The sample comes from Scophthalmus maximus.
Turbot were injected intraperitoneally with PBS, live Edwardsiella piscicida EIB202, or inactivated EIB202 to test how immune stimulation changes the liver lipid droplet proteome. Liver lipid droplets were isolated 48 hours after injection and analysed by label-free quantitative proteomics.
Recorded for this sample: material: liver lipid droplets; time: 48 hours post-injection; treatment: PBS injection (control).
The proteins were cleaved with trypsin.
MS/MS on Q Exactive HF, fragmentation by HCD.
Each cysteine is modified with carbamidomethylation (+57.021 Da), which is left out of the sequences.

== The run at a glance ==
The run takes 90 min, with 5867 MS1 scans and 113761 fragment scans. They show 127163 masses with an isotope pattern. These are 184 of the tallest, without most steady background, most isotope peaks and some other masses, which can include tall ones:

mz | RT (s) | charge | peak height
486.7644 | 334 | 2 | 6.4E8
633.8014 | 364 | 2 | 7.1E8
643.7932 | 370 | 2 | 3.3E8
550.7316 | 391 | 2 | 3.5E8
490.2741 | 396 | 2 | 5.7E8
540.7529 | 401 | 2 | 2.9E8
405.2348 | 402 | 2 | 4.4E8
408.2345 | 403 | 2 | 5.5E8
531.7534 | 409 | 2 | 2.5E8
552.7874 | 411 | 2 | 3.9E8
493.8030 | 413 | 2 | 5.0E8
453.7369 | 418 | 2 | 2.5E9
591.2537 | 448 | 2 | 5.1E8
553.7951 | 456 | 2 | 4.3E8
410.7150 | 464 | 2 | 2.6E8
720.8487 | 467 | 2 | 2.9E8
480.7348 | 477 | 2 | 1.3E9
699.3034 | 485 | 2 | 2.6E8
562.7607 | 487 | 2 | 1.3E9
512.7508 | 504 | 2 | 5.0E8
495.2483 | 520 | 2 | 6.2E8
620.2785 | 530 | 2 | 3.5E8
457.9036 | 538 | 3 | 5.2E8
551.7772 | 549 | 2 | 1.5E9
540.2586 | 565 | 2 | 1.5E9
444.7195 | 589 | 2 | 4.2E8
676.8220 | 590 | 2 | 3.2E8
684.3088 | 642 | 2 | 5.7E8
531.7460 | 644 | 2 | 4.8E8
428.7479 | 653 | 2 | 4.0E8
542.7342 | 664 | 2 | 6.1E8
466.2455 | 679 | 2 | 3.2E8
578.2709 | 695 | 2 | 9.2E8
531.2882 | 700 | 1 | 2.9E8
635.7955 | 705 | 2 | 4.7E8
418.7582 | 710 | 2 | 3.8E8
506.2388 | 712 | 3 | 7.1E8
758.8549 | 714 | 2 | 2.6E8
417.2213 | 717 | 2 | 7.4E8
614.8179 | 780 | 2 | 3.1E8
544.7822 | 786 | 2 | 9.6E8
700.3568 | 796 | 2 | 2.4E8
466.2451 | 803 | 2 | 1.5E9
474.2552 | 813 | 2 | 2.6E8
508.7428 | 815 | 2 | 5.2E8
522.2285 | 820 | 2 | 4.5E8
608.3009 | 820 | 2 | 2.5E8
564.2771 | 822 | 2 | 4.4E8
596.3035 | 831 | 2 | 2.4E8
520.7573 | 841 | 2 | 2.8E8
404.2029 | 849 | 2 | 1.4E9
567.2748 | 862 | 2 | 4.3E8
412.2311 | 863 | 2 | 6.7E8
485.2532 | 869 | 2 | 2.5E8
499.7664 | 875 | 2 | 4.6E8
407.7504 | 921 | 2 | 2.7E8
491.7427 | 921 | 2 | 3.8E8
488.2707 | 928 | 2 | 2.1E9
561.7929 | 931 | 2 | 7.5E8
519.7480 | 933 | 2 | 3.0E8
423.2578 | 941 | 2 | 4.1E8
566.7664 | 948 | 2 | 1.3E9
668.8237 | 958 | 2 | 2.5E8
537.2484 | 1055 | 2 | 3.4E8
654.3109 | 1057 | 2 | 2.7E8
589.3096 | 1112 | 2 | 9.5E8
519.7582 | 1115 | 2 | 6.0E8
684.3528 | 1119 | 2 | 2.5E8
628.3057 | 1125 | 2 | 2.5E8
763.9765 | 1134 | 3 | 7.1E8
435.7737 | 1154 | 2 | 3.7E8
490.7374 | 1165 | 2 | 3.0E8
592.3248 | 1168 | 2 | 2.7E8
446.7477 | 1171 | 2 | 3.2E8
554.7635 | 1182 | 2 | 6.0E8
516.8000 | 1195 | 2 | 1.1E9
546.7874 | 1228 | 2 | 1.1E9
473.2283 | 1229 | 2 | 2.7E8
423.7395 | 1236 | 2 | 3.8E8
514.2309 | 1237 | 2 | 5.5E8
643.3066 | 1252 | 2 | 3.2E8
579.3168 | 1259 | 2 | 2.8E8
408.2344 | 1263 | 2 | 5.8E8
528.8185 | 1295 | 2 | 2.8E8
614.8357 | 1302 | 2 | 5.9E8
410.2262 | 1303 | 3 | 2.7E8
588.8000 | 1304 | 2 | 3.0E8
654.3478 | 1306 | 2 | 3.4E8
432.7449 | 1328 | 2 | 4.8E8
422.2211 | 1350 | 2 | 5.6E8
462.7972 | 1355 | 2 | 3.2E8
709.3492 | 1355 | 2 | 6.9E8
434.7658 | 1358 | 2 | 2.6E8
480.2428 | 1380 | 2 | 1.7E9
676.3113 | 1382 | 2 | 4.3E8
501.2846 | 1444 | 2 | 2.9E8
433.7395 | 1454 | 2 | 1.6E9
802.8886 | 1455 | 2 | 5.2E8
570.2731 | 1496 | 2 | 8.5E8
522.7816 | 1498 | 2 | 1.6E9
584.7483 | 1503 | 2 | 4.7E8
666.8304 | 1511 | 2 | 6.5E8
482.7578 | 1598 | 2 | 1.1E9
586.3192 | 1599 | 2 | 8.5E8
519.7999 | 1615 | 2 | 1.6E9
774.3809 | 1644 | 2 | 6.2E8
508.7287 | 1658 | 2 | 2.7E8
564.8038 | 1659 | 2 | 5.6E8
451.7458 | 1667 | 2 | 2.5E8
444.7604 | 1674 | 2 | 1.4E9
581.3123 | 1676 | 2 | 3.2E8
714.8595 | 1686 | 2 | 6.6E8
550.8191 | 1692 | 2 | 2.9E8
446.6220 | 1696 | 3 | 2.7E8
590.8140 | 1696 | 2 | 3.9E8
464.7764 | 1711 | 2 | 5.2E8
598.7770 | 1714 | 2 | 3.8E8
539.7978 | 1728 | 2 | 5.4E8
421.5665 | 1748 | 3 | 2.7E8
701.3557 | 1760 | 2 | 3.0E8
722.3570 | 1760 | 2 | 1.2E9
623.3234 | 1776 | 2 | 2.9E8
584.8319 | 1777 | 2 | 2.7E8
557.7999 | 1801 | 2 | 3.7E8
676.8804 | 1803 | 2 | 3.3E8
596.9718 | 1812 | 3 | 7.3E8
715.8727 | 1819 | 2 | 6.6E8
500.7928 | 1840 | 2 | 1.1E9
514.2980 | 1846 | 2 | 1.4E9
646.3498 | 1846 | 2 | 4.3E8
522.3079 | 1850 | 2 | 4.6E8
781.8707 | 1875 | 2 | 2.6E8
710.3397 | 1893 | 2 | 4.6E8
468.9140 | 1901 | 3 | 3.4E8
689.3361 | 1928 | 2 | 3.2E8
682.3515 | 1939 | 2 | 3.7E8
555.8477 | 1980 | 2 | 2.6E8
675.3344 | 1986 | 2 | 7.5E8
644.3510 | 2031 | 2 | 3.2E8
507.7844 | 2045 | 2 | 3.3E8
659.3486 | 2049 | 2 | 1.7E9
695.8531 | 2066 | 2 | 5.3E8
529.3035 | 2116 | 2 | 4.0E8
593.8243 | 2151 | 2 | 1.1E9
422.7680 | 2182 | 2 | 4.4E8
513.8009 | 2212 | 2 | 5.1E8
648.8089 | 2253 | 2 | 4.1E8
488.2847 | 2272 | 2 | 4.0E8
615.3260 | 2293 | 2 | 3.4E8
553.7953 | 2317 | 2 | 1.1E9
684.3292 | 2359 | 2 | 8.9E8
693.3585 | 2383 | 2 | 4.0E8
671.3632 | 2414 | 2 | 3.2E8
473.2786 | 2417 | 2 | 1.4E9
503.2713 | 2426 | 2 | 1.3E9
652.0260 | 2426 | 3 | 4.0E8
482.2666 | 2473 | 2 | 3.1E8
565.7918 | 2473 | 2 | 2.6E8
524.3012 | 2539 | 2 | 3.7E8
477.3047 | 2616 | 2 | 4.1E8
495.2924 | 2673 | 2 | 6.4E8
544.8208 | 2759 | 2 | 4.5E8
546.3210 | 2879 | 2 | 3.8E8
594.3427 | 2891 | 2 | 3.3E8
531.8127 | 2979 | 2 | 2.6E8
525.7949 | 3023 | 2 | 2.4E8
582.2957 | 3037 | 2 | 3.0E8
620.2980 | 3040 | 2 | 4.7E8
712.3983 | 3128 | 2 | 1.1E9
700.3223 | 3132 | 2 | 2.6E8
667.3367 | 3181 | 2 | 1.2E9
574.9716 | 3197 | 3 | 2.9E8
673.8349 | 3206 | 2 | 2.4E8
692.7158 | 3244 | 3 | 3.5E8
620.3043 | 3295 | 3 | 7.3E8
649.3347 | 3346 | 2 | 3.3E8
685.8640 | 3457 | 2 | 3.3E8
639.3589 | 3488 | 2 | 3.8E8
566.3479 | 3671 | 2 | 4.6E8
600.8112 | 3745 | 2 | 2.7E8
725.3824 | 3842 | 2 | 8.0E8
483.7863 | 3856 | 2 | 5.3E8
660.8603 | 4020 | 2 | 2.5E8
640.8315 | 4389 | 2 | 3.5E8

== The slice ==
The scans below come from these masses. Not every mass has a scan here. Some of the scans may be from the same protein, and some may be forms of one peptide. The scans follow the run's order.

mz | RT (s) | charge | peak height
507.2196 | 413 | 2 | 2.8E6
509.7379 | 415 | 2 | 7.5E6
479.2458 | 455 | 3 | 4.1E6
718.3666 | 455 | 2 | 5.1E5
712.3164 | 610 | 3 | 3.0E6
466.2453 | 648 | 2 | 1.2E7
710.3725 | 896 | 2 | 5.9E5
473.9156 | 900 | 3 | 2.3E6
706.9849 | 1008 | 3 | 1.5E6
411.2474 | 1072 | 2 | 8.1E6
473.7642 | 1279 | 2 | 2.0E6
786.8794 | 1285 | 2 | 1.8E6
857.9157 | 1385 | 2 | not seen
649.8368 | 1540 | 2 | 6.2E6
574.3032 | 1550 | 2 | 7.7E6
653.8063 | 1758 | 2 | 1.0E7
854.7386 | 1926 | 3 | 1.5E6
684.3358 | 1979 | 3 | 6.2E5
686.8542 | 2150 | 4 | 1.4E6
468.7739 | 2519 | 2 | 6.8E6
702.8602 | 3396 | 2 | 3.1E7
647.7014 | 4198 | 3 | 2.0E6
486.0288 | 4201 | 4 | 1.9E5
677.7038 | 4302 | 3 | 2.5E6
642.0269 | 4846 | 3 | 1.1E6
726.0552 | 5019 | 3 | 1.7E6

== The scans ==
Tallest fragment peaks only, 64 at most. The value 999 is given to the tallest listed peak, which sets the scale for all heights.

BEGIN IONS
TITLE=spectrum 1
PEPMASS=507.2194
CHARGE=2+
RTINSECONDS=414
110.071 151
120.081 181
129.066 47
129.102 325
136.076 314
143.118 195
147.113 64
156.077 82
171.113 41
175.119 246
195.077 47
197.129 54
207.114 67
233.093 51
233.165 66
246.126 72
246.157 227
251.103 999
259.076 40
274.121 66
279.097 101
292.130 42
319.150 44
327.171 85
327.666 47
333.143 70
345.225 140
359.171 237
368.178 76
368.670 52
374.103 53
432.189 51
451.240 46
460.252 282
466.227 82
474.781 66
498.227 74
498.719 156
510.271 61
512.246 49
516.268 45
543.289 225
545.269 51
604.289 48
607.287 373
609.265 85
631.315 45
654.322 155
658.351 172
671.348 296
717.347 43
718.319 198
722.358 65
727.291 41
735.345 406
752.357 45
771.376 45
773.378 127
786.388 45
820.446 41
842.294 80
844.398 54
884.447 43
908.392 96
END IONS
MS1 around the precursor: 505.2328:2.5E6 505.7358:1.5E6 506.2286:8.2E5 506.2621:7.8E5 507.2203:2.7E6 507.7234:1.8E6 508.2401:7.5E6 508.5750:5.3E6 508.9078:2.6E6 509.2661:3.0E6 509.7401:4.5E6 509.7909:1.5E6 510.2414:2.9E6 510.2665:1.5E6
Fragment matches: y_1 +R 175.119 | y_2 +A 246.157 | y_3 +V 345.225 | y_4 +D 460.252 | y_5 +M[Oxidation] 607.287 | y_6 +Q 735.345 | y_6++ 368.178 | b_2 +DY 279.097 | y_5-CH4SO 543.289 | y_6-CH4SO 671.348 | y_6-NH3 718.319 | y_6-H2O++ 359.171 | a_2 251.103 | internal VA-CO 143.118 | internal VA 171.113 | internal YQ 292.130 | imm(Y) 136.076
First choice: DYQM[Oxidation]DVAR
Match confidence: 99%

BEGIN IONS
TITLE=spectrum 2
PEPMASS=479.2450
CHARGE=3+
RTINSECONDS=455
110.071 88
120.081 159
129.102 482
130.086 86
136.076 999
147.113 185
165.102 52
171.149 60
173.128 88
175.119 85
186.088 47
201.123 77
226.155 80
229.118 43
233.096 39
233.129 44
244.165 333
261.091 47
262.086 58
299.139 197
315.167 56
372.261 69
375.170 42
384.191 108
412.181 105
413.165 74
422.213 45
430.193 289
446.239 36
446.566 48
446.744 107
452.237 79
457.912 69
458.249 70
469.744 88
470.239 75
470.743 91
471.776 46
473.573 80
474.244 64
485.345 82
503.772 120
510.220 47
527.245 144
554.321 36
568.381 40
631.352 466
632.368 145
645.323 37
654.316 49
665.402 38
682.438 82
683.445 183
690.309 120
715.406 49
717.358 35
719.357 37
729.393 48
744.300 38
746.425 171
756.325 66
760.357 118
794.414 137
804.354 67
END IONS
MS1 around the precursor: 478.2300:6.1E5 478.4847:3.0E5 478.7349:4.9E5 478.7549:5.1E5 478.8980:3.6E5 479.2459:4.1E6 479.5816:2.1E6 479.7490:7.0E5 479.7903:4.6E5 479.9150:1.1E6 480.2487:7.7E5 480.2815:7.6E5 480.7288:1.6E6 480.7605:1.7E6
Fragment matches: y_1 +K 147.113 | y_2 +P 244.165 | y_3 +K 372.261 | y_4 +L 485.345 | y_6 +NM[Oxidation] 746.425 | y_8++ +PY 503.772 | y_11++ +GED 654.316 | b_3 +KGE 315.167 | b_4 +D 430.193 | b_5 +P 527.245 | b_6 +Y 690.309 | b_7 +N 804.354 | y_1-H2O 129.102 | y_1-NH3 130.086 | y_2-H2O 226.155 | y_5-CH4SO 568.381 | y_6-NH3 729.393 | y_8-CH4SO++ 471.776 | b_4-H2O 412.181 | b_4-NH3 413.165 | b_5-NH3 510.220 | parent-CH4SO+++ 457.912 | parent-NH3+++ 473.573 | internal NM[Oxidation] 262.086 | internal NM[Oxidation]L 375.170 | imm(Y) 136.076 | parent-CH4SO+++ M+1 458.249
First choice: KGEDPYNM[Oxidation]LKPK
Match confidence: 99%

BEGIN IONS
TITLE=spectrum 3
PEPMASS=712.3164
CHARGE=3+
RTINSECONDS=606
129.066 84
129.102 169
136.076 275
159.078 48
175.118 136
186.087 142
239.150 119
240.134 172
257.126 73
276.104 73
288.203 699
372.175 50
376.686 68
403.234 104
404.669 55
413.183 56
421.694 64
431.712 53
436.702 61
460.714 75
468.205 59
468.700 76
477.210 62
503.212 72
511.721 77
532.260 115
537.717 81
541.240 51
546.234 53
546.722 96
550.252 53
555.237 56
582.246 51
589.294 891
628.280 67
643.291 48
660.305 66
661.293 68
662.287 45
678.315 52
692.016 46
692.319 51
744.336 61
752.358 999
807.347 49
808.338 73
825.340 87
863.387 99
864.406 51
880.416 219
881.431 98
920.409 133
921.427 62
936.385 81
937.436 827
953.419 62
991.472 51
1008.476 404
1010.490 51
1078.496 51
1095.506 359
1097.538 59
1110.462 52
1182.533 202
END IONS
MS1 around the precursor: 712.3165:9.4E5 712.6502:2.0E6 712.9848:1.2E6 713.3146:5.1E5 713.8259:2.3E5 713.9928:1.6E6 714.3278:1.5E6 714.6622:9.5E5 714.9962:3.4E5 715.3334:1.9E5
Fragment matches: y_1 +R 175.118 | y_2 +L 288.203 | y_3 +D 403.234 | y_5 +GE 589.294 | y_6 +Y 752.358 | y_6++ 376.686 | y_7 +Q 880.416 | y_8 +G 937.436 | y_9 +A 1008.476 | y_10 +S 1095.506 | y_11 +S 1182.533 | b_5 678.315 | b_6 +M[Oxidation] 825.340 | b_6++ 413.183 | b_7 +Q 953.419 | b_7++ 477.210 | y_7-NH3 863.387 | y_7-H2O++ 431.712 | y_8-NH3 920.409 | y_8-NH3++ 460.714 | y_10-NH3 1078.496 | b_2-H2O 239.150 | b_2-NH3 240.134 | b_5-H2O 660.305 | b_5-NH3 661.293 | b_6-H2O 807.347 | b_6-NH3++ 404.669 | b_7-NH3 936.385 | b_7-H2O++ 468.205 | b_7-NH3++ 468.700 | b_8-H2O++ 511.721 | b_9-NH3 1110.462 | b_9-H2O++ 555.237 | internal AG 129.066 | internal SA 159.078 | internal GQ 186.087 | internal AGQ 257.126 | internal M[Oxidation]Q 276.104 | internal KYEE 550.252 | imm(Y) 136.076
First choice: QKYEEM[Oxidation]QSSAGQYGEDLR
Match confidence: 99%

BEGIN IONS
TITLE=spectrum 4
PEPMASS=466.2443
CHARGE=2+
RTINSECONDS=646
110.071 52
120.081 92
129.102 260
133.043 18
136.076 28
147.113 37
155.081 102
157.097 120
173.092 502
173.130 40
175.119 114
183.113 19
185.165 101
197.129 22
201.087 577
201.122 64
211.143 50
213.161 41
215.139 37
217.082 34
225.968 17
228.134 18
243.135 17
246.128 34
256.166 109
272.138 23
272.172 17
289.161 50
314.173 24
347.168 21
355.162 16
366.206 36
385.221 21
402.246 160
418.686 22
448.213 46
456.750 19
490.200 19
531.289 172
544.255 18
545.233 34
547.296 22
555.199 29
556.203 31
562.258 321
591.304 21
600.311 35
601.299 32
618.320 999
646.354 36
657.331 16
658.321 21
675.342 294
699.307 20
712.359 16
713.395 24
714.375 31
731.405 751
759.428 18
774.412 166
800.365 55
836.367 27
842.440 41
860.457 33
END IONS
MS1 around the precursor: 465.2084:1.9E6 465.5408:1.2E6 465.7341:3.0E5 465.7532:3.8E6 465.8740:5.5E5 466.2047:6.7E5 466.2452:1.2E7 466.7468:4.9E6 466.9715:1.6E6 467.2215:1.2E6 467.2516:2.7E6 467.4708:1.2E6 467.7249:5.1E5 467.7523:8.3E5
Fragment matches: y_1 +R 175.119 | y_2 +N 289.161 | y_3 +L 402.246 | y_4 +E 531.289 | y_5 +S 618.320 | y_6 +I 731.405 | y_6++ 366.206 | b_2 +AE 201.087 | b_3 +I 314.173 | y_2-NH3 272.138 | y_3-NH3 385.221 | y_5-H2O 600.311 | y_5-NH3 601.299 | y_6-H2O 713.395 | y_6-NH3 714.375 | y_7-H2O 842.440 | a_2 173.092 | internal IS-CO 173.130 | internal IS-H2O 183.113 | internal IS 201.122 | internal EI-CO 215.139 | internal SE 217.082 | internal LN 228.134 | internal EI 243.135
First choice: AEISELNR
Match confidence: 99%
Apparently also in the isolation window: GVVINTGDR, 2+, precursor 465.75. Ions: b_2 157.097 | b_3 256.166 | y_3 347.168 | y_4 448.213 | y_5 562.258 | y_6 675.342 | y_7 774.412

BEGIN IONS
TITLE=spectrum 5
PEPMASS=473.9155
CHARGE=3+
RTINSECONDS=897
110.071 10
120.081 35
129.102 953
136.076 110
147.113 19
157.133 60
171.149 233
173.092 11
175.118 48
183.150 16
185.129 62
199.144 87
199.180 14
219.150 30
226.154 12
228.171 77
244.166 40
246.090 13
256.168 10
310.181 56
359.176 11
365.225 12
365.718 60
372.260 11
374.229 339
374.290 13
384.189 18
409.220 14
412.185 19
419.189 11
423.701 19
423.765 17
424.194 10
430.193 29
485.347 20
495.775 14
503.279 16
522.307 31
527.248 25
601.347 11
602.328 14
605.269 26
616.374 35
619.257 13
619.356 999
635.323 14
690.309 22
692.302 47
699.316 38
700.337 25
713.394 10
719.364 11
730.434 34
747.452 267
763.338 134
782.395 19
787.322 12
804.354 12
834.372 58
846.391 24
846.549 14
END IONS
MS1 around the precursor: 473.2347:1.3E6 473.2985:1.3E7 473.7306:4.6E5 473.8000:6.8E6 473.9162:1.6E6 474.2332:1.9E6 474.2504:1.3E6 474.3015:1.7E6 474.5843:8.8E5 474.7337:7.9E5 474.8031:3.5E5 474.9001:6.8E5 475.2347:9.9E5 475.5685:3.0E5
Compared with scan 2, this peptide measures about 15.99 Da lighter. Recurring here: scan 2's b_4, b_5, b_6, b_7, y_1, y_2, y_3 and y_4. Shifted by that mass, divided by the ion's charge: that scan's y_6 to 730.434, y_8++ to 495.775.
Fragment matches: y_1 +K 147.113 | y_2 +P 244.166 | y_3 +K 372.260 | y_4 +L 485.347 | y_6 +NM 730.434 | y_6++ 365.718 | y_8++ +PY 495.775 | b_4 430.193 | b_5 +P 527.248 | b_6 +Y 690.309 | b_7 +N 804.354 | y_1-H2O 129.102 | y_2-H2O 226.154 | y_6-NH3 713.394 | b_4-H2O 412.185 | b_7-NH3 787.322 | imm(Y) 136.076
First choice: KGEDPYNMLKPK
Match confidence: 90%
Apparently also in the isolation window: LAASWEDR, 2+, precursor 474.23. Ions: y_1 175.118 | b_2 185.129 | b_3 256.168 | y_3 419.189 | y_4 605.269 | y_5 692.302 | y_6 763.338 | y_7 834.372

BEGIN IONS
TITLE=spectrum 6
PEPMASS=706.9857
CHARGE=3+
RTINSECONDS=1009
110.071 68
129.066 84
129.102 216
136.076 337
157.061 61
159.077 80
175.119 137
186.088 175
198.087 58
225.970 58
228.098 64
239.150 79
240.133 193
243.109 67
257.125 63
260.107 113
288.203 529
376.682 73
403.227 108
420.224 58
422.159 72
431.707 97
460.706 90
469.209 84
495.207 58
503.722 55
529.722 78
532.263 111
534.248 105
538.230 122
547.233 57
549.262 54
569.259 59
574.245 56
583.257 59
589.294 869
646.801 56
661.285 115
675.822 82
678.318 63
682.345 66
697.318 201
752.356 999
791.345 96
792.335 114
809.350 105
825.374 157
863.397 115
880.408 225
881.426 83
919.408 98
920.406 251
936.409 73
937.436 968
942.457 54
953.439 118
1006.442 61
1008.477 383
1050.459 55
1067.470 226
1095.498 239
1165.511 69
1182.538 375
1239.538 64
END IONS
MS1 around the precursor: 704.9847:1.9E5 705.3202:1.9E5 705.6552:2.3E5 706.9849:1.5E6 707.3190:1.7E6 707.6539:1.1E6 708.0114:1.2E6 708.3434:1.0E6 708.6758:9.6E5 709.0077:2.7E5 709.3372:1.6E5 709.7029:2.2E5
Relative to scan 3, the neutral mass is about 15.99 Da lighter. Shared peaks include scan 3's y_5, y_6, y_6++, y_7, y_8, y_9, y_10 and y_11. Shifted by that mass, divided by the ion's charge: scan 3's b_6 to 809.350, b_7++ to 469.209.
Fragment matches: y_1 +R 175.119 | y_2 +L 288.203 | y_3 +D 403.227 | y_5 +GE 589.294 | y_6 +Y 752.356 | y_6++ 376.682 | y_7 +Q 880.408 | y_8 +G 937.436 | y_9 +A 1008.477 | y_10 +S 1095.498 | y_11 +S 1182.538 | b_3 +QKY 420.224 | b_4 +E 549.262 | b_5 +E 678.318 | b_6 +M 809.350 | b_7++ +Q 469.209 | b_11 1239.538 | y_7-NH3 863.397 | y_7-H2O++ 431.707 | y_8-NH3 920.406 | y_8-NH3++ 460.706 | y_11-NH3 1165.511 | y_11-NH3++ 583.257 | y_12-H2O++ 646.801 | b_2-H2O 239.150 | b_2-NH3 240.133 | b_5-NH3 661.285 | b_6-H2O 791.345 | b_7-H2O 919.408 | b_8-H2O 1006.442 | b_8-H2O++ 503.722 | b_9-H2O++ 547.233 | internal AG 129.066 | internal SA 159.077 | internal GQ 186.088 | internal AGQ 257.125 | internal MQ 260.107 | internal YEE 422.159 | imm(Y) 136.076
First choice: QKYEEMQSSAGQYGEDLR
Match confidence: 99%

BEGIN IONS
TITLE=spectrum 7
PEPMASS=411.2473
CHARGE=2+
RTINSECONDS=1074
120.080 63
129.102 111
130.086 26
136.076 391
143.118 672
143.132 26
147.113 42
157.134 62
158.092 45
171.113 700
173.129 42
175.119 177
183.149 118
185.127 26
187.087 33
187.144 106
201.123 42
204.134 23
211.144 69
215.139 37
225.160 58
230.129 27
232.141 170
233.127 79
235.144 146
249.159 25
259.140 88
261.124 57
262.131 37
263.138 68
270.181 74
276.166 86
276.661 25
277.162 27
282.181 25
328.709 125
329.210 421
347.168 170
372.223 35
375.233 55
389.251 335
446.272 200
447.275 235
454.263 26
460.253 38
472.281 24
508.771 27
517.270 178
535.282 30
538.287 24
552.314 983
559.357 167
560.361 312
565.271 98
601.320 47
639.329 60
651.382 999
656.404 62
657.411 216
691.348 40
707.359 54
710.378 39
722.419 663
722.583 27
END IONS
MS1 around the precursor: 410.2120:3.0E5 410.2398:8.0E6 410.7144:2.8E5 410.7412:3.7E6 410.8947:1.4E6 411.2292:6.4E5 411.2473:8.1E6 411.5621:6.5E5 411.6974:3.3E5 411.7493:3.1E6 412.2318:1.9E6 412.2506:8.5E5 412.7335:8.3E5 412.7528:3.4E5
Fragment matches: y_1 +R 175.119 | y_2 +T 276.166 | y_3 +I 389.251 | y_4 +Y 552.314 | y_4++ 276.661 | y_5 +V 651.382 | y_6 +A 722.419 | b_2 +VA 171.113 | b_3 +V 270.181 | y_1-NH3 158.092 | y_2-NH3 259.140 | y_3-NH3 372.223 | y_4-NH3 535.282 | a_2 143.118 | internal VY-CO 235.144 | internal VY 263.138 | imm(Y) 136.076
First choice: VAVYITR
Match confidence: 95%
Apparently also in the isolation window: TLKEELGIDGR, 3+, precursor 410.89. Ions: b_2 215.139 | y_2 232.141 | y_3 347.168 | y_4 460.253 | y_5 517.270 | b_5 601.320

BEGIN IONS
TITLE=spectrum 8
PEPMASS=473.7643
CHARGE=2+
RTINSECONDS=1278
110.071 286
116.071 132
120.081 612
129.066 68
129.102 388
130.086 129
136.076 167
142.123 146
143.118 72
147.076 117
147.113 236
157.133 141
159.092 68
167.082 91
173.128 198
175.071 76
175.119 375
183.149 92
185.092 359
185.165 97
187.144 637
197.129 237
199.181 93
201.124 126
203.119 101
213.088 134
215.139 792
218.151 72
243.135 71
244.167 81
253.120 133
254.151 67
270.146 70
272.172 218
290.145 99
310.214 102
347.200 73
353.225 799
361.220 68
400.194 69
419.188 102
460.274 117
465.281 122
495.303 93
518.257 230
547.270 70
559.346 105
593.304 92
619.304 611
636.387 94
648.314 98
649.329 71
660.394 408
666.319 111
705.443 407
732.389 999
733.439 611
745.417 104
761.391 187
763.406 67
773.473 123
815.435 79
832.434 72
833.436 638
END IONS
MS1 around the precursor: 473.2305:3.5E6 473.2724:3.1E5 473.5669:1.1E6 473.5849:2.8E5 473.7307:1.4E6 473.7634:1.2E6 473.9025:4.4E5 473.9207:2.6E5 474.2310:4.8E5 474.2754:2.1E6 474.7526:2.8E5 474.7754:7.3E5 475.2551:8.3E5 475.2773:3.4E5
Fragment matches: y_1 +R 175.119 | y_2 +D 290.145 | y_3 +E 419.188 | y_4 +V 518.257 | y_5 +T 619.304 | y_6 +L 732.389 | y_7 +T 833.436 | b_2 +IT 215.139 | b_2-H2O 197.129 | b_3-H2O 310.214 | a_2 187.144
First choice: ITLTVEDR
Match confidence: 99%

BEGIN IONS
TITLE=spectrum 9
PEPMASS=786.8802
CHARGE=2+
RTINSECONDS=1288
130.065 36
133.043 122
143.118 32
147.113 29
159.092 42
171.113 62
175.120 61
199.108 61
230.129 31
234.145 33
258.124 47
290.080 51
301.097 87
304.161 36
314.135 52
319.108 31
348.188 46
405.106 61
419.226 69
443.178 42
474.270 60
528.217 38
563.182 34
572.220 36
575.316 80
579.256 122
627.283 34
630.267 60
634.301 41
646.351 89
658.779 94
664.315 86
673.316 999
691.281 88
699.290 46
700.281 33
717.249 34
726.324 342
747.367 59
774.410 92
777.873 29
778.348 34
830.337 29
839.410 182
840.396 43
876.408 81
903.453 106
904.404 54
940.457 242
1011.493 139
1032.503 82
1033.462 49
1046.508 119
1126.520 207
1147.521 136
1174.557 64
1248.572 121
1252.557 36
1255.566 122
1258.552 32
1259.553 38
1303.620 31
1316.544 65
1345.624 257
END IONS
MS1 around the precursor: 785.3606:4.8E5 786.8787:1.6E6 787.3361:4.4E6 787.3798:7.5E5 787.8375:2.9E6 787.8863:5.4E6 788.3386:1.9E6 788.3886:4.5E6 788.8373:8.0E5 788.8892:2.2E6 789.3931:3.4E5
Fragment matches: y_1 +R 175.120 | y_2 +E 304.161 | y_4 +GL 474.270 | y_5 +T 575.316 | y_6 +A 646.351 | y_7 +Q 774.410 | y_8 +E 903.453 | y_9 +E 1032.503 | y_10 +D 1147.521 | y_11 +T 1248.572 | y_12 +P 1345.624 | y_12++ 673.316 | y_12-H2O++ 664.315 | b_13-NH3 1252.557 | parent-H2O++ 777.873 | internal PTD 314.135 | internal PTDE 443.178 | internal PTDEE 572.220 | internal PTDEEQ 700.281
First choice: GGIPTDEEQATGLER
Match confidence: 99%

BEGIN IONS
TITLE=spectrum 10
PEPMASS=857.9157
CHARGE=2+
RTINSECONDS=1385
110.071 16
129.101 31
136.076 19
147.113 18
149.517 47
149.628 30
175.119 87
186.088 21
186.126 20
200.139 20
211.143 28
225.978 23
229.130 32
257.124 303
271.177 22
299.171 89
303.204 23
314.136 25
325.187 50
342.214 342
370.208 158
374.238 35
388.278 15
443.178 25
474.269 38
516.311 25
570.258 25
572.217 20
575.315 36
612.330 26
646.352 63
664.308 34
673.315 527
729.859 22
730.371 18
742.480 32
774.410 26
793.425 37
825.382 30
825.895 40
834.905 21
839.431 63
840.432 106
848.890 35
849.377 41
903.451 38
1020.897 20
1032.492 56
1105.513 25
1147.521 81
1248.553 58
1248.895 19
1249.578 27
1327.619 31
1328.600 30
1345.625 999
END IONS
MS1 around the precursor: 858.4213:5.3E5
Against scan 9, this peptide measures about 142.07 Da heavier. Shared peaks include scan 9's y_5, y_6, y_7, y_8, y_9, y_10, y_12 and y_12++.
Fragment matches: y_1 +R 175.119 | y_4 +GLE 474.269 | y_5 +T 575.315 | y_6 +A 646.352 | y_7 +Q 774.410 | y_8 +E 903.451 | y_9 +E 1032.492 | y_10 +D 1147.521 | y_12 +PT 1345.625 | y_12++ 673.315 | y_13++ +I 729.859 | b_4 257.124 | b_5 +I 370.208 | y_12-H2O 1327.619 | y_12-NH3 1328.600 | y_12-H2O++ 664.308 | a_4 229.130 | a_5 342.214 | internal AGG 186.088 | internal IP 211.143 | internal AGGI 299.171 | internal PTD 314.136 | internal GGIP 325.187 | internal PTDE 443.178 | internal PTDEE 572.217
First choice: AAGGIPTDEEQATGLER
Match confidence: 99%

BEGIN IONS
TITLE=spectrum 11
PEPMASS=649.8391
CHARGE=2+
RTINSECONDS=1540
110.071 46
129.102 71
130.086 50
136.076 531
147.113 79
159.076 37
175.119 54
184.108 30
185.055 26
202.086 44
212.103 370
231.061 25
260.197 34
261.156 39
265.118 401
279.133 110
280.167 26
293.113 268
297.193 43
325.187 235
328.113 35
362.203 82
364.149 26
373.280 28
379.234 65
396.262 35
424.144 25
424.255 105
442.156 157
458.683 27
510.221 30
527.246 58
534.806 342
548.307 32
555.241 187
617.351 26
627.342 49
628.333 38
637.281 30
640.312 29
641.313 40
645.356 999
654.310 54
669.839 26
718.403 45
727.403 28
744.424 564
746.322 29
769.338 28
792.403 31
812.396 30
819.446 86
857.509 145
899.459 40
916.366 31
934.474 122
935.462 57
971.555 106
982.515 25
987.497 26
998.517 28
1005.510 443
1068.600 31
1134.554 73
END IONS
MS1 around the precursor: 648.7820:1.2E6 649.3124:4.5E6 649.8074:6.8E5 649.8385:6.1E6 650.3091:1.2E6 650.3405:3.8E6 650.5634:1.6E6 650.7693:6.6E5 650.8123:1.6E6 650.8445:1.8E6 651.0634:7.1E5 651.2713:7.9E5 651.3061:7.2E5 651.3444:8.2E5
Fragment matches: y_1 +K 147.113 | y_2 +N 261.156 | y_3 +T 362.203 | y_5 +SV 548.307 | y_6 +P 645.356 | y_7 +V 744.424 | y_8 +I 857.509 | y_9 +N 971.555 | y_10 +P 1068.600 | y_10++ 534.806 | b_2 +DD 231.061 | b_3 +P 328.113 | b_4 +N 442.156 | b_5 +I 555.241 | b_6 +V 654.310 | y_1-H2O 129.102 | y_1-NH3 130.086 | y_6-H2O 627.342 | y_6-NH3 628.333 | y_7-NH3 727.403 | b_4-H2O 424.144 | b_6-NH3 637.281 | a_5 527.246 | parent-NH3++ 641.313 | internal PN-CO 184.108 | internal PN 212.103 | internal PNI 325.187 | internal PNIV 424.255
First choice: DDPNIVPSVTNK
Match confidence: 90%
Apparently also in the isolation window: YEADTTDELLK, 2+, precursor 649.31. Ions: y_2 260.197 | b_2 293.113 | b_3 364.149 | y_3 373.280 | y_5 617.351 | y_6 718.403 | y_7 819.446 | y_8 934.474 | y_9 1005.510 | y_10 1134.554

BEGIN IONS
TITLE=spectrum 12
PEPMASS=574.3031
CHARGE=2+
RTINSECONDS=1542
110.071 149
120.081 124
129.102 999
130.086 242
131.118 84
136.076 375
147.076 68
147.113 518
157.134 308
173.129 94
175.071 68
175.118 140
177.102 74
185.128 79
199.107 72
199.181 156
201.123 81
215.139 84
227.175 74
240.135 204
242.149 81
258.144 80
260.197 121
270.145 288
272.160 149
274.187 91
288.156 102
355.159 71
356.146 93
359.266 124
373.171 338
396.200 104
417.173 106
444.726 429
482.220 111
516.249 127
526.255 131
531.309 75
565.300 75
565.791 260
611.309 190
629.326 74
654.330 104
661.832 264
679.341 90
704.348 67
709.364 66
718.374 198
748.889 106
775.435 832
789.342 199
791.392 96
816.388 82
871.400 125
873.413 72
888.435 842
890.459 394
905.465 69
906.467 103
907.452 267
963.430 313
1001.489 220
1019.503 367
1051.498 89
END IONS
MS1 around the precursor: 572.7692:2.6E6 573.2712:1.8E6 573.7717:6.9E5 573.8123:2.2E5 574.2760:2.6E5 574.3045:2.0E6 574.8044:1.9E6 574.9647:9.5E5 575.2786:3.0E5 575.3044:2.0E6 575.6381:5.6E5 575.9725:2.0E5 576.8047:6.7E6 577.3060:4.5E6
Fragment matches: y_1 +K 147.113 | y_2 +I 260.197 | y_3 +V 359.266 | y_5 +GD 531.309 | y_7 +PF 775.435 | y_8 +D 890.459 | y_9 +E 1019.503 | b_2 +KE 258.144 | b_3 +D 373.171 | b_7 789.342 | b_9 +VI 1001.489 | y_1-H2O 129.102 | y_1-NH3 130.086 | b_2-H2O 240.135 | b_3-H2O 355.159 | b_3-NH3 356.146 | parent-H2O++ 565.300 | parent-NH3++ 565.791 | internal DPFG 417.173 | internal PFGDV 516.249 | internal PFGDVI 629.326 | imm(F) 120.081
First choice: KEDPFGDVIK
Match confidence: 99%

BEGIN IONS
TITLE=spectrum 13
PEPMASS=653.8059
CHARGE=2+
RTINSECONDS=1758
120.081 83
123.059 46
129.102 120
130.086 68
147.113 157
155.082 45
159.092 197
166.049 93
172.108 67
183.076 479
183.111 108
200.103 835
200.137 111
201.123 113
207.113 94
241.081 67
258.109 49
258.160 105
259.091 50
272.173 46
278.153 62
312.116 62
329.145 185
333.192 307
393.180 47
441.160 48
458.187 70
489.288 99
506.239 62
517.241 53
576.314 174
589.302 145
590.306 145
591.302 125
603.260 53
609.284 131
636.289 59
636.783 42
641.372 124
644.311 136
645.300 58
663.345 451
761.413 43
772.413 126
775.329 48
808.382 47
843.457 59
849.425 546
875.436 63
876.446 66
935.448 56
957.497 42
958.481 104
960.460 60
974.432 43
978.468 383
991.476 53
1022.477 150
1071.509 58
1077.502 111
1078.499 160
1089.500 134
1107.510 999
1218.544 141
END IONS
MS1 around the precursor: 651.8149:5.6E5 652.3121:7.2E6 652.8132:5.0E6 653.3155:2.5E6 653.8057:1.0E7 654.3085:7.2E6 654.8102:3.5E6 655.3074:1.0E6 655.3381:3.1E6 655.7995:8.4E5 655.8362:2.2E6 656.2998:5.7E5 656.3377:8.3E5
Fragment matches: y_1 +K 147.113 | y_2 +W 333.192 | y_5 +SGV 576.314 | y_6 +S 663.345 | y_7 +W 849.425 | y_8 +E 978.468 | y_9 +E 1107.510 | b_2 +AQ 200.103 | b_3 +E 329.145 | b_4 +E 458.187 | y_1-H2O 129.102 | y_1-NH3 130.086 | y_8-H2O 960.460 | y_9-H2O 1089.500 | y_10-NH3 1218.544 | y_10-H2O++ 609.284 | b_2-NH3 183.076 | b_3-NH3 312.116 | b_4-NH3 441.160 | a_2 172.108 | internal EE-H2O 241.081 | internal QE 258.109 | internal EE 259.091 | imm(W) 159.092
First choice: AQEEWSSGVWK
Match confidence: 99%

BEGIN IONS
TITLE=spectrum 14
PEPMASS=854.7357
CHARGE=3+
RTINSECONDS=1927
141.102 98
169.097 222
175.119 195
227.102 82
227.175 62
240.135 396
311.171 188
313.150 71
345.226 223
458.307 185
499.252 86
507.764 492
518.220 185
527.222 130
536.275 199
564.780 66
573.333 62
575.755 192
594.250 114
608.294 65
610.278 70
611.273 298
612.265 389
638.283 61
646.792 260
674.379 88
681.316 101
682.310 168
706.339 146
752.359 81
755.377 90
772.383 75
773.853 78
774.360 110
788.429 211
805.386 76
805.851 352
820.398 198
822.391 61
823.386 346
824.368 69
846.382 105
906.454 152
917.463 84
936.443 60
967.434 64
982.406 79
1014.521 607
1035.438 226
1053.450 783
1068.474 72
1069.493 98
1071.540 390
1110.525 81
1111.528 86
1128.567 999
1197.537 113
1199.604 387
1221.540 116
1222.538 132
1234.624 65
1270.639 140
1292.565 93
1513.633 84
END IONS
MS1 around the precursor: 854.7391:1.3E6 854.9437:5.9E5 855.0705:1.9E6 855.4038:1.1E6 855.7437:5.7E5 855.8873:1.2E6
Fragment matches: y_1 +R 175.119 | y_3 +GL 345.226 | y_4 +I 458.307 | y_5 +D 573.333 | y_6 +T 674.379 | y_7 +N 788.429 | y_8 +E 917.463 | y_9 +P 1014.521 | y_9++ 507.764 | y_10 +G 1071.540 | y_10++ 536.275 | y_11 +G 1128.567 | y_11++ 564.780 | y_12 +A 1199.604 | y_13 +A 1270.639 | y_16++ +PAA 755.377 | b_6 612.265 | b_10 982.406 | b_11 +A 1053.450 | b_13 +PA 1221.540 | b_14 +A 1292.565 | y_9-NH3++ 499.252 | y_11-NH3 1111.528 | b_6-H2O 594.250 | b_11-H2O 1035.438 | internal AP-CO 141.102 | internal AP 169.097 | internal PE 227.102 | internal APA 240.135 | internal APAA 311.171 | internal PSQ 313.150 | b_13 M+1 1222.538
First choice: SPDPSQPDGTAPAAAAGGPENTDIGLR
Match confidence: 90%

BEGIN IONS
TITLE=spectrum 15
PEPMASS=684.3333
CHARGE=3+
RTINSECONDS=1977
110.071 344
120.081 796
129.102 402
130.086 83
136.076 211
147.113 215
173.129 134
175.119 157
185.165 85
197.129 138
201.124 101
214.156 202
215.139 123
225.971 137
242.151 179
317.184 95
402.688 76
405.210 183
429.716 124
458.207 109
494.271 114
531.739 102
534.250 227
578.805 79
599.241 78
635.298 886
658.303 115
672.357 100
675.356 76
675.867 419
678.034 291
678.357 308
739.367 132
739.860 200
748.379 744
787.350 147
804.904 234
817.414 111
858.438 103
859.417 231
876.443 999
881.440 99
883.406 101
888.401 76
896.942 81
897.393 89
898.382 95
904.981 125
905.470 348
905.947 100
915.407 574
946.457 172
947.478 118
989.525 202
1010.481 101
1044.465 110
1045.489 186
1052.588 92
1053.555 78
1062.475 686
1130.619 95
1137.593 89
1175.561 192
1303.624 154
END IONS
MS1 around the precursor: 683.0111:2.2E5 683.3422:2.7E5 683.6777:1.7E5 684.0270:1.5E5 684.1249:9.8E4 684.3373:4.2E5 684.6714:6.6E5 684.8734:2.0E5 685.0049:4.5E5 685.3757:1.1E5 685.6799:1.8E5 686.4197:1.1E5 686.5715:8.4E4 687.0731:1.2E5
Fragment matches: y_1 +R 175.119 | y_3 +TE 405.210 | y_4 +E 534.250 | y_5 +T 635.298 | y_6 +I 748.379 | y_7 +Q 876.443 | y_8 +I 989.525 | b_3 +KTS 317.184 | b_6 +PDE 658.303 | b_7 +E 787.350 | b_8 +Q 915.407 | b_8++ 458.207 | b_9 +F 1062.475 | b_9++ 531.739 | b_10 +I 1175.561 | b_11 +Q 1303.624 | y_7-H2O 858.438 | y_7-NH3 859.417 | y_7-H2O++ 429.716 | b_8-H2O 897.393 | b_8-NH3 898.382 | b_9-H2O 1044.465 | internal IT-H2O 197.129 | internal IQ-CO 214.156 | internal IT 215.139 | internal IQ 242.151 | imm(F) 120.081
First choice: KTSPDEEQFIQITETER
Match confidence: 99%

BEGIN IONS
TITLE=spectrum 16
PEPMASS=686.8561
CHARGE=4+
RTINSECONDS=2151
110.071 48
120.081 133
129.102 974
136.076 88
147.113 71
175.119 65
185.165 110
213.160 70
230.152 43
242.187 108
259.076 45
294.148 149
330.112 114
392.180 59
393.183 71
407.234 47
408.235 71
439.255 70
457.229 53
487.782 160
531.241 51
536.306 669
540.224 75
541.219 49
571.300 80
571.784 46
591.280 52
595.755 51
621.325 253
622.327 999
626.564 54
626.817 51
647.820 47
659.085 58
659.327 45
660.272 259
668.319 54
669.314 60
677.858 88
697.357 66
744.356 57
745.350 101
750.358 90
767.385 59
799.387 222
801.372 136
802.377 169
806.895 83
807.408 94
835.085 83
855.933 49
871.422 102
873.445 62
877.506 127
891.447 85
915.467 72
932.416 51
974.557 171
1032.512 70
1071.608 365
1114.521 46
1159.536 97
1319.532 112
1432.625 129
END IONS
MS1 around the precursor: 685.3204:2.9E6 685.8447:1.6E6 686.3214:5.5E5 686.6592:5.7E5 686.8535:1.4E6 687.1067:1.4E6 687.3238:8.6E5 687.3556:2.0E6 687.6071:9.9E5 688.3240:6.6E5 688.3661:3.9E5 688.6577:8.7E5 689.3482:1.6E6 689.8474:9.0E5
Fragment matches: y_1 +R 175.119 | y_7 877.506 | y_7++ 439.255 | y_8 +P 974.557 | y_8++ 487.782 | y_9 +P 1071.608 | y_9++ 536.306 | y_20+++ 835.085 | y_20++++ 626.564 | b_2 +IK 242.187 | parent+++ 915.467 | imm(H) 110.071 | imm(F) 120.081 | imm(Y) 136.076 | y_20++++ M+1 626.817
First choice: IKPCFYHNIEEEIPPPHQQLVR
Match confidence: 60%

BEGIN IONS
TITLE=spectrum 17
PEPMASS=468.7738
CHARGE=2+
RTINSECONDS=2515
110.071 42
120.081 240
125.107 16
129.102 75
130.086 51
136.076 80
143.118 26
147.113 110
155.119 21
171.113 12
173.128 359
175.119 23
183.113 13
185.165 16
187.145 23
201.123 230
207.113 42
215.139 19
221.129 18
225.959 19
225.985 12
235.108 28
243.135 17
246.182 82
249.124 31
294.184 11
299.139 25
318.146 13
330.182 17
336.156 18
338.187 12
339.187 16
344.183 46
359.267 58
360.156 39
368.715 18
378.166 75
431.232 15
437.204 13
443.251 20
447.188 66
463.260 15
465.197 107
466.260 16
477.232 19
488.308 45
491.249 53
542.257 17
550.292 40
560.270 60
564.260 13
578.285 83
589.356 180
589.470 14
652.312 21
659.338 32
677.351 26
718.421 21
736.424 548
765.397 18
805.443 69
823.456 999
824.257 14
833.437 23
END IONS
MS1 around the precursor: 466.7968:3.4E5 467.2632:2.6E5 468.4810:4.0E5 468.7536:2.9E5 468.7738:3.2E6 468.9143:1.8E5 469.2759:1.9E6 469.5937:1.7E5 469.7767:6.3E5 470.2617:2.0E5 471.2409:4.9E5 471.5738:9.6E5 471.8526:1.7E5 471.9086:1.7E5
Fragment matches: y_1 +K 147.113 | y_2 +V 246.182 | y_3 +I 359.267 | y_4 +E 488.308 | y_5 +T 589.356 | y_6 +F 736.424 | y_6++ 368.715 | y_7 +S 823.456 | b_2 +IS 201.123 | b_5 +FTE 578.285 | y_1-H2O 129.102 | y_1-NH3 130.086 | y_7-H2O 805.443 | b_2-H2O 183.113 | b_3-H2O 330.182 | b_4-H2O 431.232 | b_5-H2O 560.270 | a_2 173.128 | internal SF-CO 207.113 | internal EI-CO 215.139 | internal FT-CO 221.129 | internal SF 235.108 | internal EI 243.135 | internal FT 249.124 | internal SFT-H2O 318.146 | internal SFT 336.156 | internal TEI 344.183 | internal FTE-H2O 360.156 | internal FTE 378.166 | internal TEIV 443.251 | internal SFTE 465.197 | internal FTEI 491.249 | imm(F) 120.081
First choice: ISFTEIVK
Match confidence: 99%

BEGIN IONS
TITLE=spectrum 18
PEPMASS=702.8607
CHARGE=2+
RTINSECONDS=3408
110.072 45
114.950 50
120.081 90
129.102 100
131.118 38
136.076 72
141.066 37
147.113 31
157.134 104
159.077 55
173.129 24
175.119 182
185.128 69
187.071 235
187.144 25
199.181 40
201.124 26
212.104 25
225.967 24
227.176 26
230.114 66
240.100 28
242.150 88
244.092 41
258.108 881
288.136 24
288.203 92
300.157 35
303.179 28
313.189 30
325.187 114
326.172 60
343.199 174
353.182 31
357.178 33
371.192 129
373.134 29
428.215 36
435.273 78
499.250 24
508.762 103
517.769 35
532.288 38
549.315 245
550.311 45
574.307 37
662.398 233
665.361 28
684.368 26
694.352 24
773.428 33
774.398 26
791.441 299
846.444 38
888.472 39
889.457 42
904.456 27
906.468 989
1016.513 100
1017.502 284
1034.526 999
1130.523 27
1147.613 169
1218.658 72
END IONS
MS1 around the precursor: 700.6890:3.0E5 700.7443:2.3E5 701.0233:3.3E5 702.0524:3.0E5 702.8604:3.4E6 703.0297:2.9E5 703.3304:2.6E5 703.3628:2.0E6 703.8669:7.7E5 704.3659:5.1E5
Fragment matches: y_1 +R 175.119 | y_2 +L 288.203 | y_3 +F 435.273 | y_4 +N 549.315 | y_5 +I 662.398 | y_6 +E 791.441 | y_7 +D 906.468 | y_8 +Q 1034.526 | y_8++ 517.769 | y_9 +L 1147.613 | y_9++ 574.307 | y_10 +A 1218.658 | b_2 +AD 187.071 | b_3 +A 258.108 | b_4 +L 371.192 | b_5 +Q 499.250 | y_4-NH3 532.288 | y_6-H2O 773.428 | y_8-H2O 1016.513 | y_8-NH3 1017.502 | y_8-H2O++ 508.762 | b_3-H2O 240.100 | b_4-H2O 353.182 | a_2 159.077 | a_3 230.114 | a_4 343.199 | parent-NH3++ 694.352 | internal AL-CO 157.134 | internal AL 185.128 | internal LQ 242.150 | internal QD 244.092 | internal DAL 300.157 | internal ALQ 313.189 | internal LQD 357.178 | internal QDE 373.134 | internal DALQ 428.215 | imm(F) 120.081
First choice: ADALQDEINFLR
Match confidence: 99%

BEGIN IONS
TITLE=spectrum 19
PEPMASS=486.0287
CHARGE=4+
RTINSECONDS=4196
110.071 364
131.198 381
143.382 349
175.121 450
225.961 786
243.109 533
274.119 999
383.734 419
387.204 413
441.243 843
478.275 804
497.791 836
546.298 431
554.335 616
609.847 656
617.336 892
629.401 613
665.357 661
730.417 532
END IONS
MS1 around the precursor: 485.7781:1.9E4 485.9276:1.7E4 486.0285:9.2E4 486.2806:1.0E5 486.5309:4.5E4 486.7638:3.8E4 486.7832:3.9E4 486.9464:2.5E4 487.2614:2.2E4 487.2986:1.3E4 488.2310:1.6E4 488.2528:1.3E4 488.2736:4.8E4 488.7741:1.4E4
Fragment matches: y_1 +R 175.121 | y_5 629.401 | y_6++ +H 383.734 | y_7++ +D 441.243 | y_8++ +L 497.791 | y_9++ +L 554.335 | b_4 478.275 | y_10-NH3++ 609.847 | imm(H) 110.071
First choice: QHIVVEQLLDHLDLIR
Match confidence: 90%

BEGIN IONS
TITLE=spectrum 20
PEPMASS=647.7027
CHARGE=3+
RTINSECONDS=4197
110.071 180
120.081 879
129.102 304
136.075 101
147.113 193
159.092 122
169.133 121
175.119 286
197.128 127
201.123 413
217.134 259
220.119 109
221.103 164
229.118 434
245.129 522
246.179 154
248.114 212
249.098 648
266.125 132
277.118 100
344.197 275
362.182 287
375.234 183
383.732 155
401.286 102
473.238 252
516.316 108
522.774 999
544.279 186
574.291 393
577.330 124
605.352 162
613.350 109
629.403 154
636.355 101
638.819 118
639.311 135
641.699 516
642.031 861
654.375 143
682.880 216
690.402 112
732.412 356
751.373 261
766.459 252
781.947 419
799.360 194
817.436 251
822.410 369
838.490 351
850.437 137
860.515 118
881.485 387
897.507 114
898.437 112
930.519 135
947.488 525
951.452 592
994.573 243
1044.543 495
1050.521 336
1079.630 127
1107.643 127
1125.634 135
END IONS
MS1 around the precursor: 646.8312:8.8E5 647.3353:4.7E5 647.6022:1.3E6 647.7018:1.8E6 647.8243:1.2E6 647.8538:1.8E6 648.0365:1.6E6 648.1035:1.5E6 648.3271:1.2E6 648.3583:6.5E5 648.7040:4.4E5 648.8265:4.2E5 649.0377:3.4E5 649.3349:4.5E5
Same neutral mass as scan 19, in a different charge state and at about the same time. Recurring here: scan 19's y_1, y_5 and y_6++.
Fragment matches: y_1 +R 175.119 | y_3 +LI 401.286 | y_4 +D 516.316 | y_5 +L 629.403 | y_6 +H 766.459 | y_6++ 383.732 | y_7 +D 881.485 | y_8 +L 994.573 | y_9 +L 1107.643 | y_11++ +EQ 682.880 | y_12++ +V 732.412 | y_13++ +V 781.947 | y_14++ +I 838.490 | b_2 +QH 266.125 | b_2-H2O 248.114 | b_2-NH3 249.098 | b_3-NH3 362.182 | parent-H2O+++ 641.699 | parent-NH3+++ 642.031 | imm(H) 110.071
First choice: QHIVVEQLLDHLDLIR
Match confidence: 99%

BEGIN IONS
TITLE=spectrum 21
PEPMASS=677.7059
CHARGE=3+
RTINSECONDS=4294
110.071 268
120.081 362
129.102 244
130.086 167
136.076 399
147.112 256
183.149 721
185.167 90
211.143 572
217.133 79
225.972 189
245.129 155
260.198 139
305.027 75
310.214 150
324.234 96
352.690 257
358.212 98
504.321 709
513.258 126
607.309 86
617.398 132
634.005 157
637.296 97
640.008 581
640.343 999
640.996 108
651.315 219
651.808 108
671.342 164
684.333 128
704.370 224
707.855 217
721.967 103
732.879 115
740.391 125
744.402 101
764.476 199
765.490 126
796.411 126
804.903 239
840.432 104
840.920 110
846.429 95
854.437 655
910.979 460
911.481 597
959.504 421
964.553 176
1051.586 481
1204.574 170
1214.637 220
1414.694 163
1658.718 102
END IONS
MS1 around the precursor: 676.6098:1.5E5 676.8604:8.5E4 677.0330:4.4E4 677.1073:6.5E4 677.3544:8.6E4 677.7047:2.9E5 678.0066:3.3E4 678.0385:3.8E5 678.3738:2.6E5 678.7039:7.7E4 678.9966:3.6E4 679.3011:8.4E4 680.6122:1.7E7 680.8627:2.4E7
Fragment matches: y_1 +K 147.112 | y_2 +L 260.198 | y_4 +PF 504.321 | y_5 +L 617.398 | y_6 +F 764.476 | y_8 +AE 964.553 | y_9 +S 1051.586 | y_10 +Y 1214.637 | y_12++ +QH 740.391 | y_13++ +E 804.903 | y_14++ +V 854.437 | y_15++ +L 910.979 | y_16++ +P 959.504 | y_16+++ 640.008 | b_2 +IP 211.143 | b_3 +L 324.234 | b_12 1414.694 | b_12++ 707.855 | y_1-H2O 129.102 | y_1-NH3 130.086 | a_2 183.149 | internal PF-CO 217.133 | internal PF 245.129 | internal PLV 310.214 | internal FLP 358.212 | internal PLVEQH 704.370 | imm(H) 110.071 | imm(F) 120.081 | imm(Y) 136.076 | y_16+++ M+1 640.343 | y_15++ M+1 911.481
First choice: IPLVEQHYSAEFLPFLK
Match confidence: 99%

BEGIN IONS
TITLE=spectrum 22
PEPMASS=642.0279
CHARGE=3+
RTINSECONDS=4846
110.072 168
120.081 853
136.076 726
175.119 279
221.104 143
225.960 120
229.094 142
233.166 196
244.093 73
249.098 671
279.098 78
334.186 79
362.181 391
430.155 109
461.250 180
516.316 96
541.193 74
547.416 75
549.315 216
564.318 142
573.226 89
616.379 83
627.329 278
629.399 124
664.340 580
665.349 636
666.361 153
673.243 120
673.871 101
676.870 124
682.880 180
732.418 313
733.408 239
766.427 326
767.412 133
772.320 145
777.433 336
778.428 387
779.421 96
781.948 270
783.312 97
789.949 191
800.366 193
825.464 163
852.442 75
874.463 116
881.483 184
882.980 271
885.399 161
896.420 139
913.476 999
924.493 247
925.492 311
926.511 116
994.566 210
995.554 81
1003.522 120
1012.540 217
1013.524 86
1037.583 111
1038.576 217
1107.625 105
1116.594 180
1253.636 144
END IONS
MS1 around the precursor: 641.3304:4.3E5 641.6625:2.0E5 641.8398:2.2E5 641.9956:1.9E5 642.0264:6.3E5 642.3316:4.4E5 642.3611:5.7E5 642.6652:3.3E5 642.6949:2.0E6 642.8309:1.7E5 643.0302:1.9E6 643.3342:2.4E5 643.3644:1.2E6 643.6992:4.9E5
Relative to scan 19, this peptide measures about 17.02 Da lighter. Shared peaks include that scan's y_1 and y_5. Moved by the same mass: scan 19's b_4 to 461.250.
Fragment matches: y_1 +R 175.119 | y_4 +DLI 516.316 | y_5 +L 629.399 | y_7 +DH 881.483 | y_8 +L 994.566 | y_11++ +EQL 682.880 | y_12++ +V 732.418 | y_13++ +V 781.948 | b_2 +[Gln->pyro-Glu]-QH 249.098 | b_3 +I 362.181 | b_4 +V 461.250 | y_11-H2O++ 673.871 | b_8-NH3 913.476 | a_2 221.104 | a_3 334.186 | imm(H) 110.072
First choice: [Gln->pyro-Glu]-QHIVVEQLLDHLDLIR
Match confidence: 99%
Apparently also in the isolation window: DQEGQDVLLFIDNIFR, 3+, precursor 641.33. Ions: b_2 244.093 | b_4 430.155 | y_4 549.315 | y_5 664.340 | b_6 673.243 | b_8 885.399 | y_7 924.493 | y_8 1037.583

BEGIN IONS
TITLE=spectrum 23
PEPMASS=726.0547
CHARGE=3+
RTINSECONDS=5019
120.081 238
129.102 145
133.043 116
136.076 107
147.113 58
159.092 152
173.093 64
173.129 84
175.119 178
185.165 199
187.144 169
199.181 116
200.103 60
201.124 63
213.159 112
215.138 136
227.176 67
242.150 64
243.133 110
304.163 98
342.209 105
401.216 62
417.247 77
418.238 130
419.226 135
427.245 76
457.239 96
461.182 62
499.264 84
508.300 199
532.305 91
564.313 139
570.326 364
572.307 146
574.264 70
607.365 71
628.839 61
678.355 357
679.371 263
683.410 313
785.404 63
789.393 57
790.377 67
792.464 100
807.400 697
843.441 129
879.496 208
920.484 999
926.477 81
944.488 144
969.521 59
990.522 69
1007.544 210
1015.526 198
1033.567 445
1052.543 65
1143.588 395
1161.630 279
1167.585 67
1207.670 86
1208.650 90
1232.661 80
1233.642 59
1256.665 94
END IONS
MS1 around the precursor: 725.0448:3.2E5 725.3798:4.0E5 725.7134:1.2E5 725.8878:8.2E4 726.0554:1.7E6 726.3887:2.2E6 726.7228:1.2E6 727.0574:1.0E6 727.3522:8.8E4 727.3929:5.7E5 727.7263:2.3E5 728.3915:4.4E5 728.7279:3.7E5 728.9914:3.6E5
Fragment matches: y_1 +R 175.119 | y_2 +E 304.163 | y_3 +L 417.247 | y_4 +F 564.313 | y_5 +N 678.355 | y_6 +E 807.400 | y_7 +L 920.484 | y_8 +I 1033.567 | y_9 +Q 1161.630 | y_10 +A 1232.661 | b_4 457.239 | b_5 +I 570.326 | b_6 +I 683.410 | b_6++ 342.209 | b_7 +C 843.441 | b_8 +T 944.488 | b_9 +A 1015.526 | b_10 +Q 1143.588 | b_11 +I 1256.665 | b_11++ 628.839 | y_6-H2O 789.393 | y_6-NH3 790.377 | y_9-H2O++ 572.307 | b_8-H2O 926.477 | b_9-H2O++ 499.264 | internal TA 173.093 | internal VI-CO 185.165 | internal II-CO 199.181 | internal AQ 200.103 | internal VI 213.159 | internal LE-CO 215.138 | internal II 227.176 | internal QI 242.150 | internal LE 243.133 | internal CTAQ 461.182 | imm(F) 120.081 | imm(C(cam)) 133.043
First choice: KNDVIICTAQILENFLER
Match confidence: 99%

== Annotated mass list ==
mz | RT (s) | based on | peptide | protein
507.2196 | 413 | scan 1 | DYQM[Oxidation]DVAR | MDA5
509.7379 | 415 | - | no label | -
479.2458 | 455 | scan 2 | KGEDPYNM[Oxidation]LKPK | Cytochrome c oxidase subunit 5B, mitochondrial (A0A2U9BA03)
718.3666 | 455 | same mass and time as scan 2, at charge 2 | KGEDPYNM[Oxidation]LKPK | Cytochrome c oxidase subunit 5B, mitochondrial (A0A2U9BA03)
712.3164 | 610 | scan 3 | QKYEEM[Oxidation]QSSAGQYGEDLR | Putative intermediate filament protein ON3-like (A0A2U9BGS9)
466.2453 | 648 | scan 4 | AEISELNR | Putative intermediate filament protein ON3-like (A0A2U9BGS9)
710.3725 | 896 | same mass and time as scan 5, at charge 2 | KGEDPYNMLKPK | Cytochrome c oxidase subunit 5B, mitochondrial (A0A2U9BA03)
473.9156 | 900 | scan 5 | KGEDPYNMLKPK | Cytochrome c oxidase subunit 5B, mitochondrial (A0A2U9BA03)
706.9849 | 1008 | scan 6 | QKYEEMQSSAGQYGEDLR | Putative intermediate filament protein ON3-like (A0A2U9BGS9)
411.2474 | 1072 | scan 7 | VAVYITR | MDA5
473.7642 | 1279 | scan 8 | ITLTVEDR | MDA5
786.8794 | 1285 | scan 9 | GGIPTDEEQATGLER | Cytochrome c oxidase subunit 5B, mitochondrial (A0A2U9BA03)
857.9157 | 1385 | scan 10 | AAGGIPTDEEQATGLER | Cytochrome c oxidase subunit 5B, mitochondrial (A0A2U9BA03)
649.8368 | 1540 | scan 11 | DDPNIVPSVTNK | Cytochrome c oxidase subunit 5B, mitochondrial (A0A2U9BA03)
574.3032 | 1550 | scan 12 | KEDPFGDVIK | MDA5
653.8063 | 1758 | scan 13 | AQEEWSSGVWK | scamp4
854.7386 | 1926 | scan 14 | SPDPSQPDGTAPAAAAGGPENTDIGLR | MDA5
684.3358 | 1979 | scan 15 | KTSPDEEQFIQITETER | MDA5
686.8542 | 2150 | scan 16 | IKPCFYHNIEEEIPPPHQQLVR (uncertain) | scamp4, if the peptide is right
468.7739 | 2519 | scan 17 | ISFTEIVK | MDA5
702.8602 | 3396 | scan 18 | ADALQDEINFLR | Putative intermediate filament protein ON3-like (A0A2U9BGS9)
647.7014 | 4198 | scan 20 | QHIVVEQLLDHLDLIR | MDA5
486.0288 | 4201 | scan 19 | QHIVVEQLLDHLDLIR | MDA5
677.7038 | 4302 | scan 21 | IPLVEQHYSAEFLPFLK | MDA5
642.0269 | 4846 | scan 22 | [Gln->pyro-Glu]-QHIVVEQLLDHLDLIR | MDA5
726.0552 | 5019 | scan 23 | KNDVIICTAQILENFLER | MDA5

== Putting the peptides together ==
- Scans 1, 7, 8, 12, 14, 15, 17, 19, 20, 21, 22 and 23: 10 peptides of RNA helicase (MDA5, A0A4P8DXK7). These scans cover residues 22-37, 267-301, 322-328, 351-367, 383-408, 518-535 and 617-633 of its 996 residues.
- Scans 2, 5, 9, 10 and 11: 4 peptides of Cytochrome c oxidase subunit 5B, mitochondrial (LOC118301016, A0A2U9BA03). These scans cover residues 30-46, 54-65 and 72-83 of its 126 residues.
- Scans 3, 4, 6 and 18: 3 peptides of Putative intermediate filament protein ON3-like (SMAX5B_014073, A0A2U9BGS9). These scans cover residues 733-744, 803-820 and 824-831 of its 1152 residues.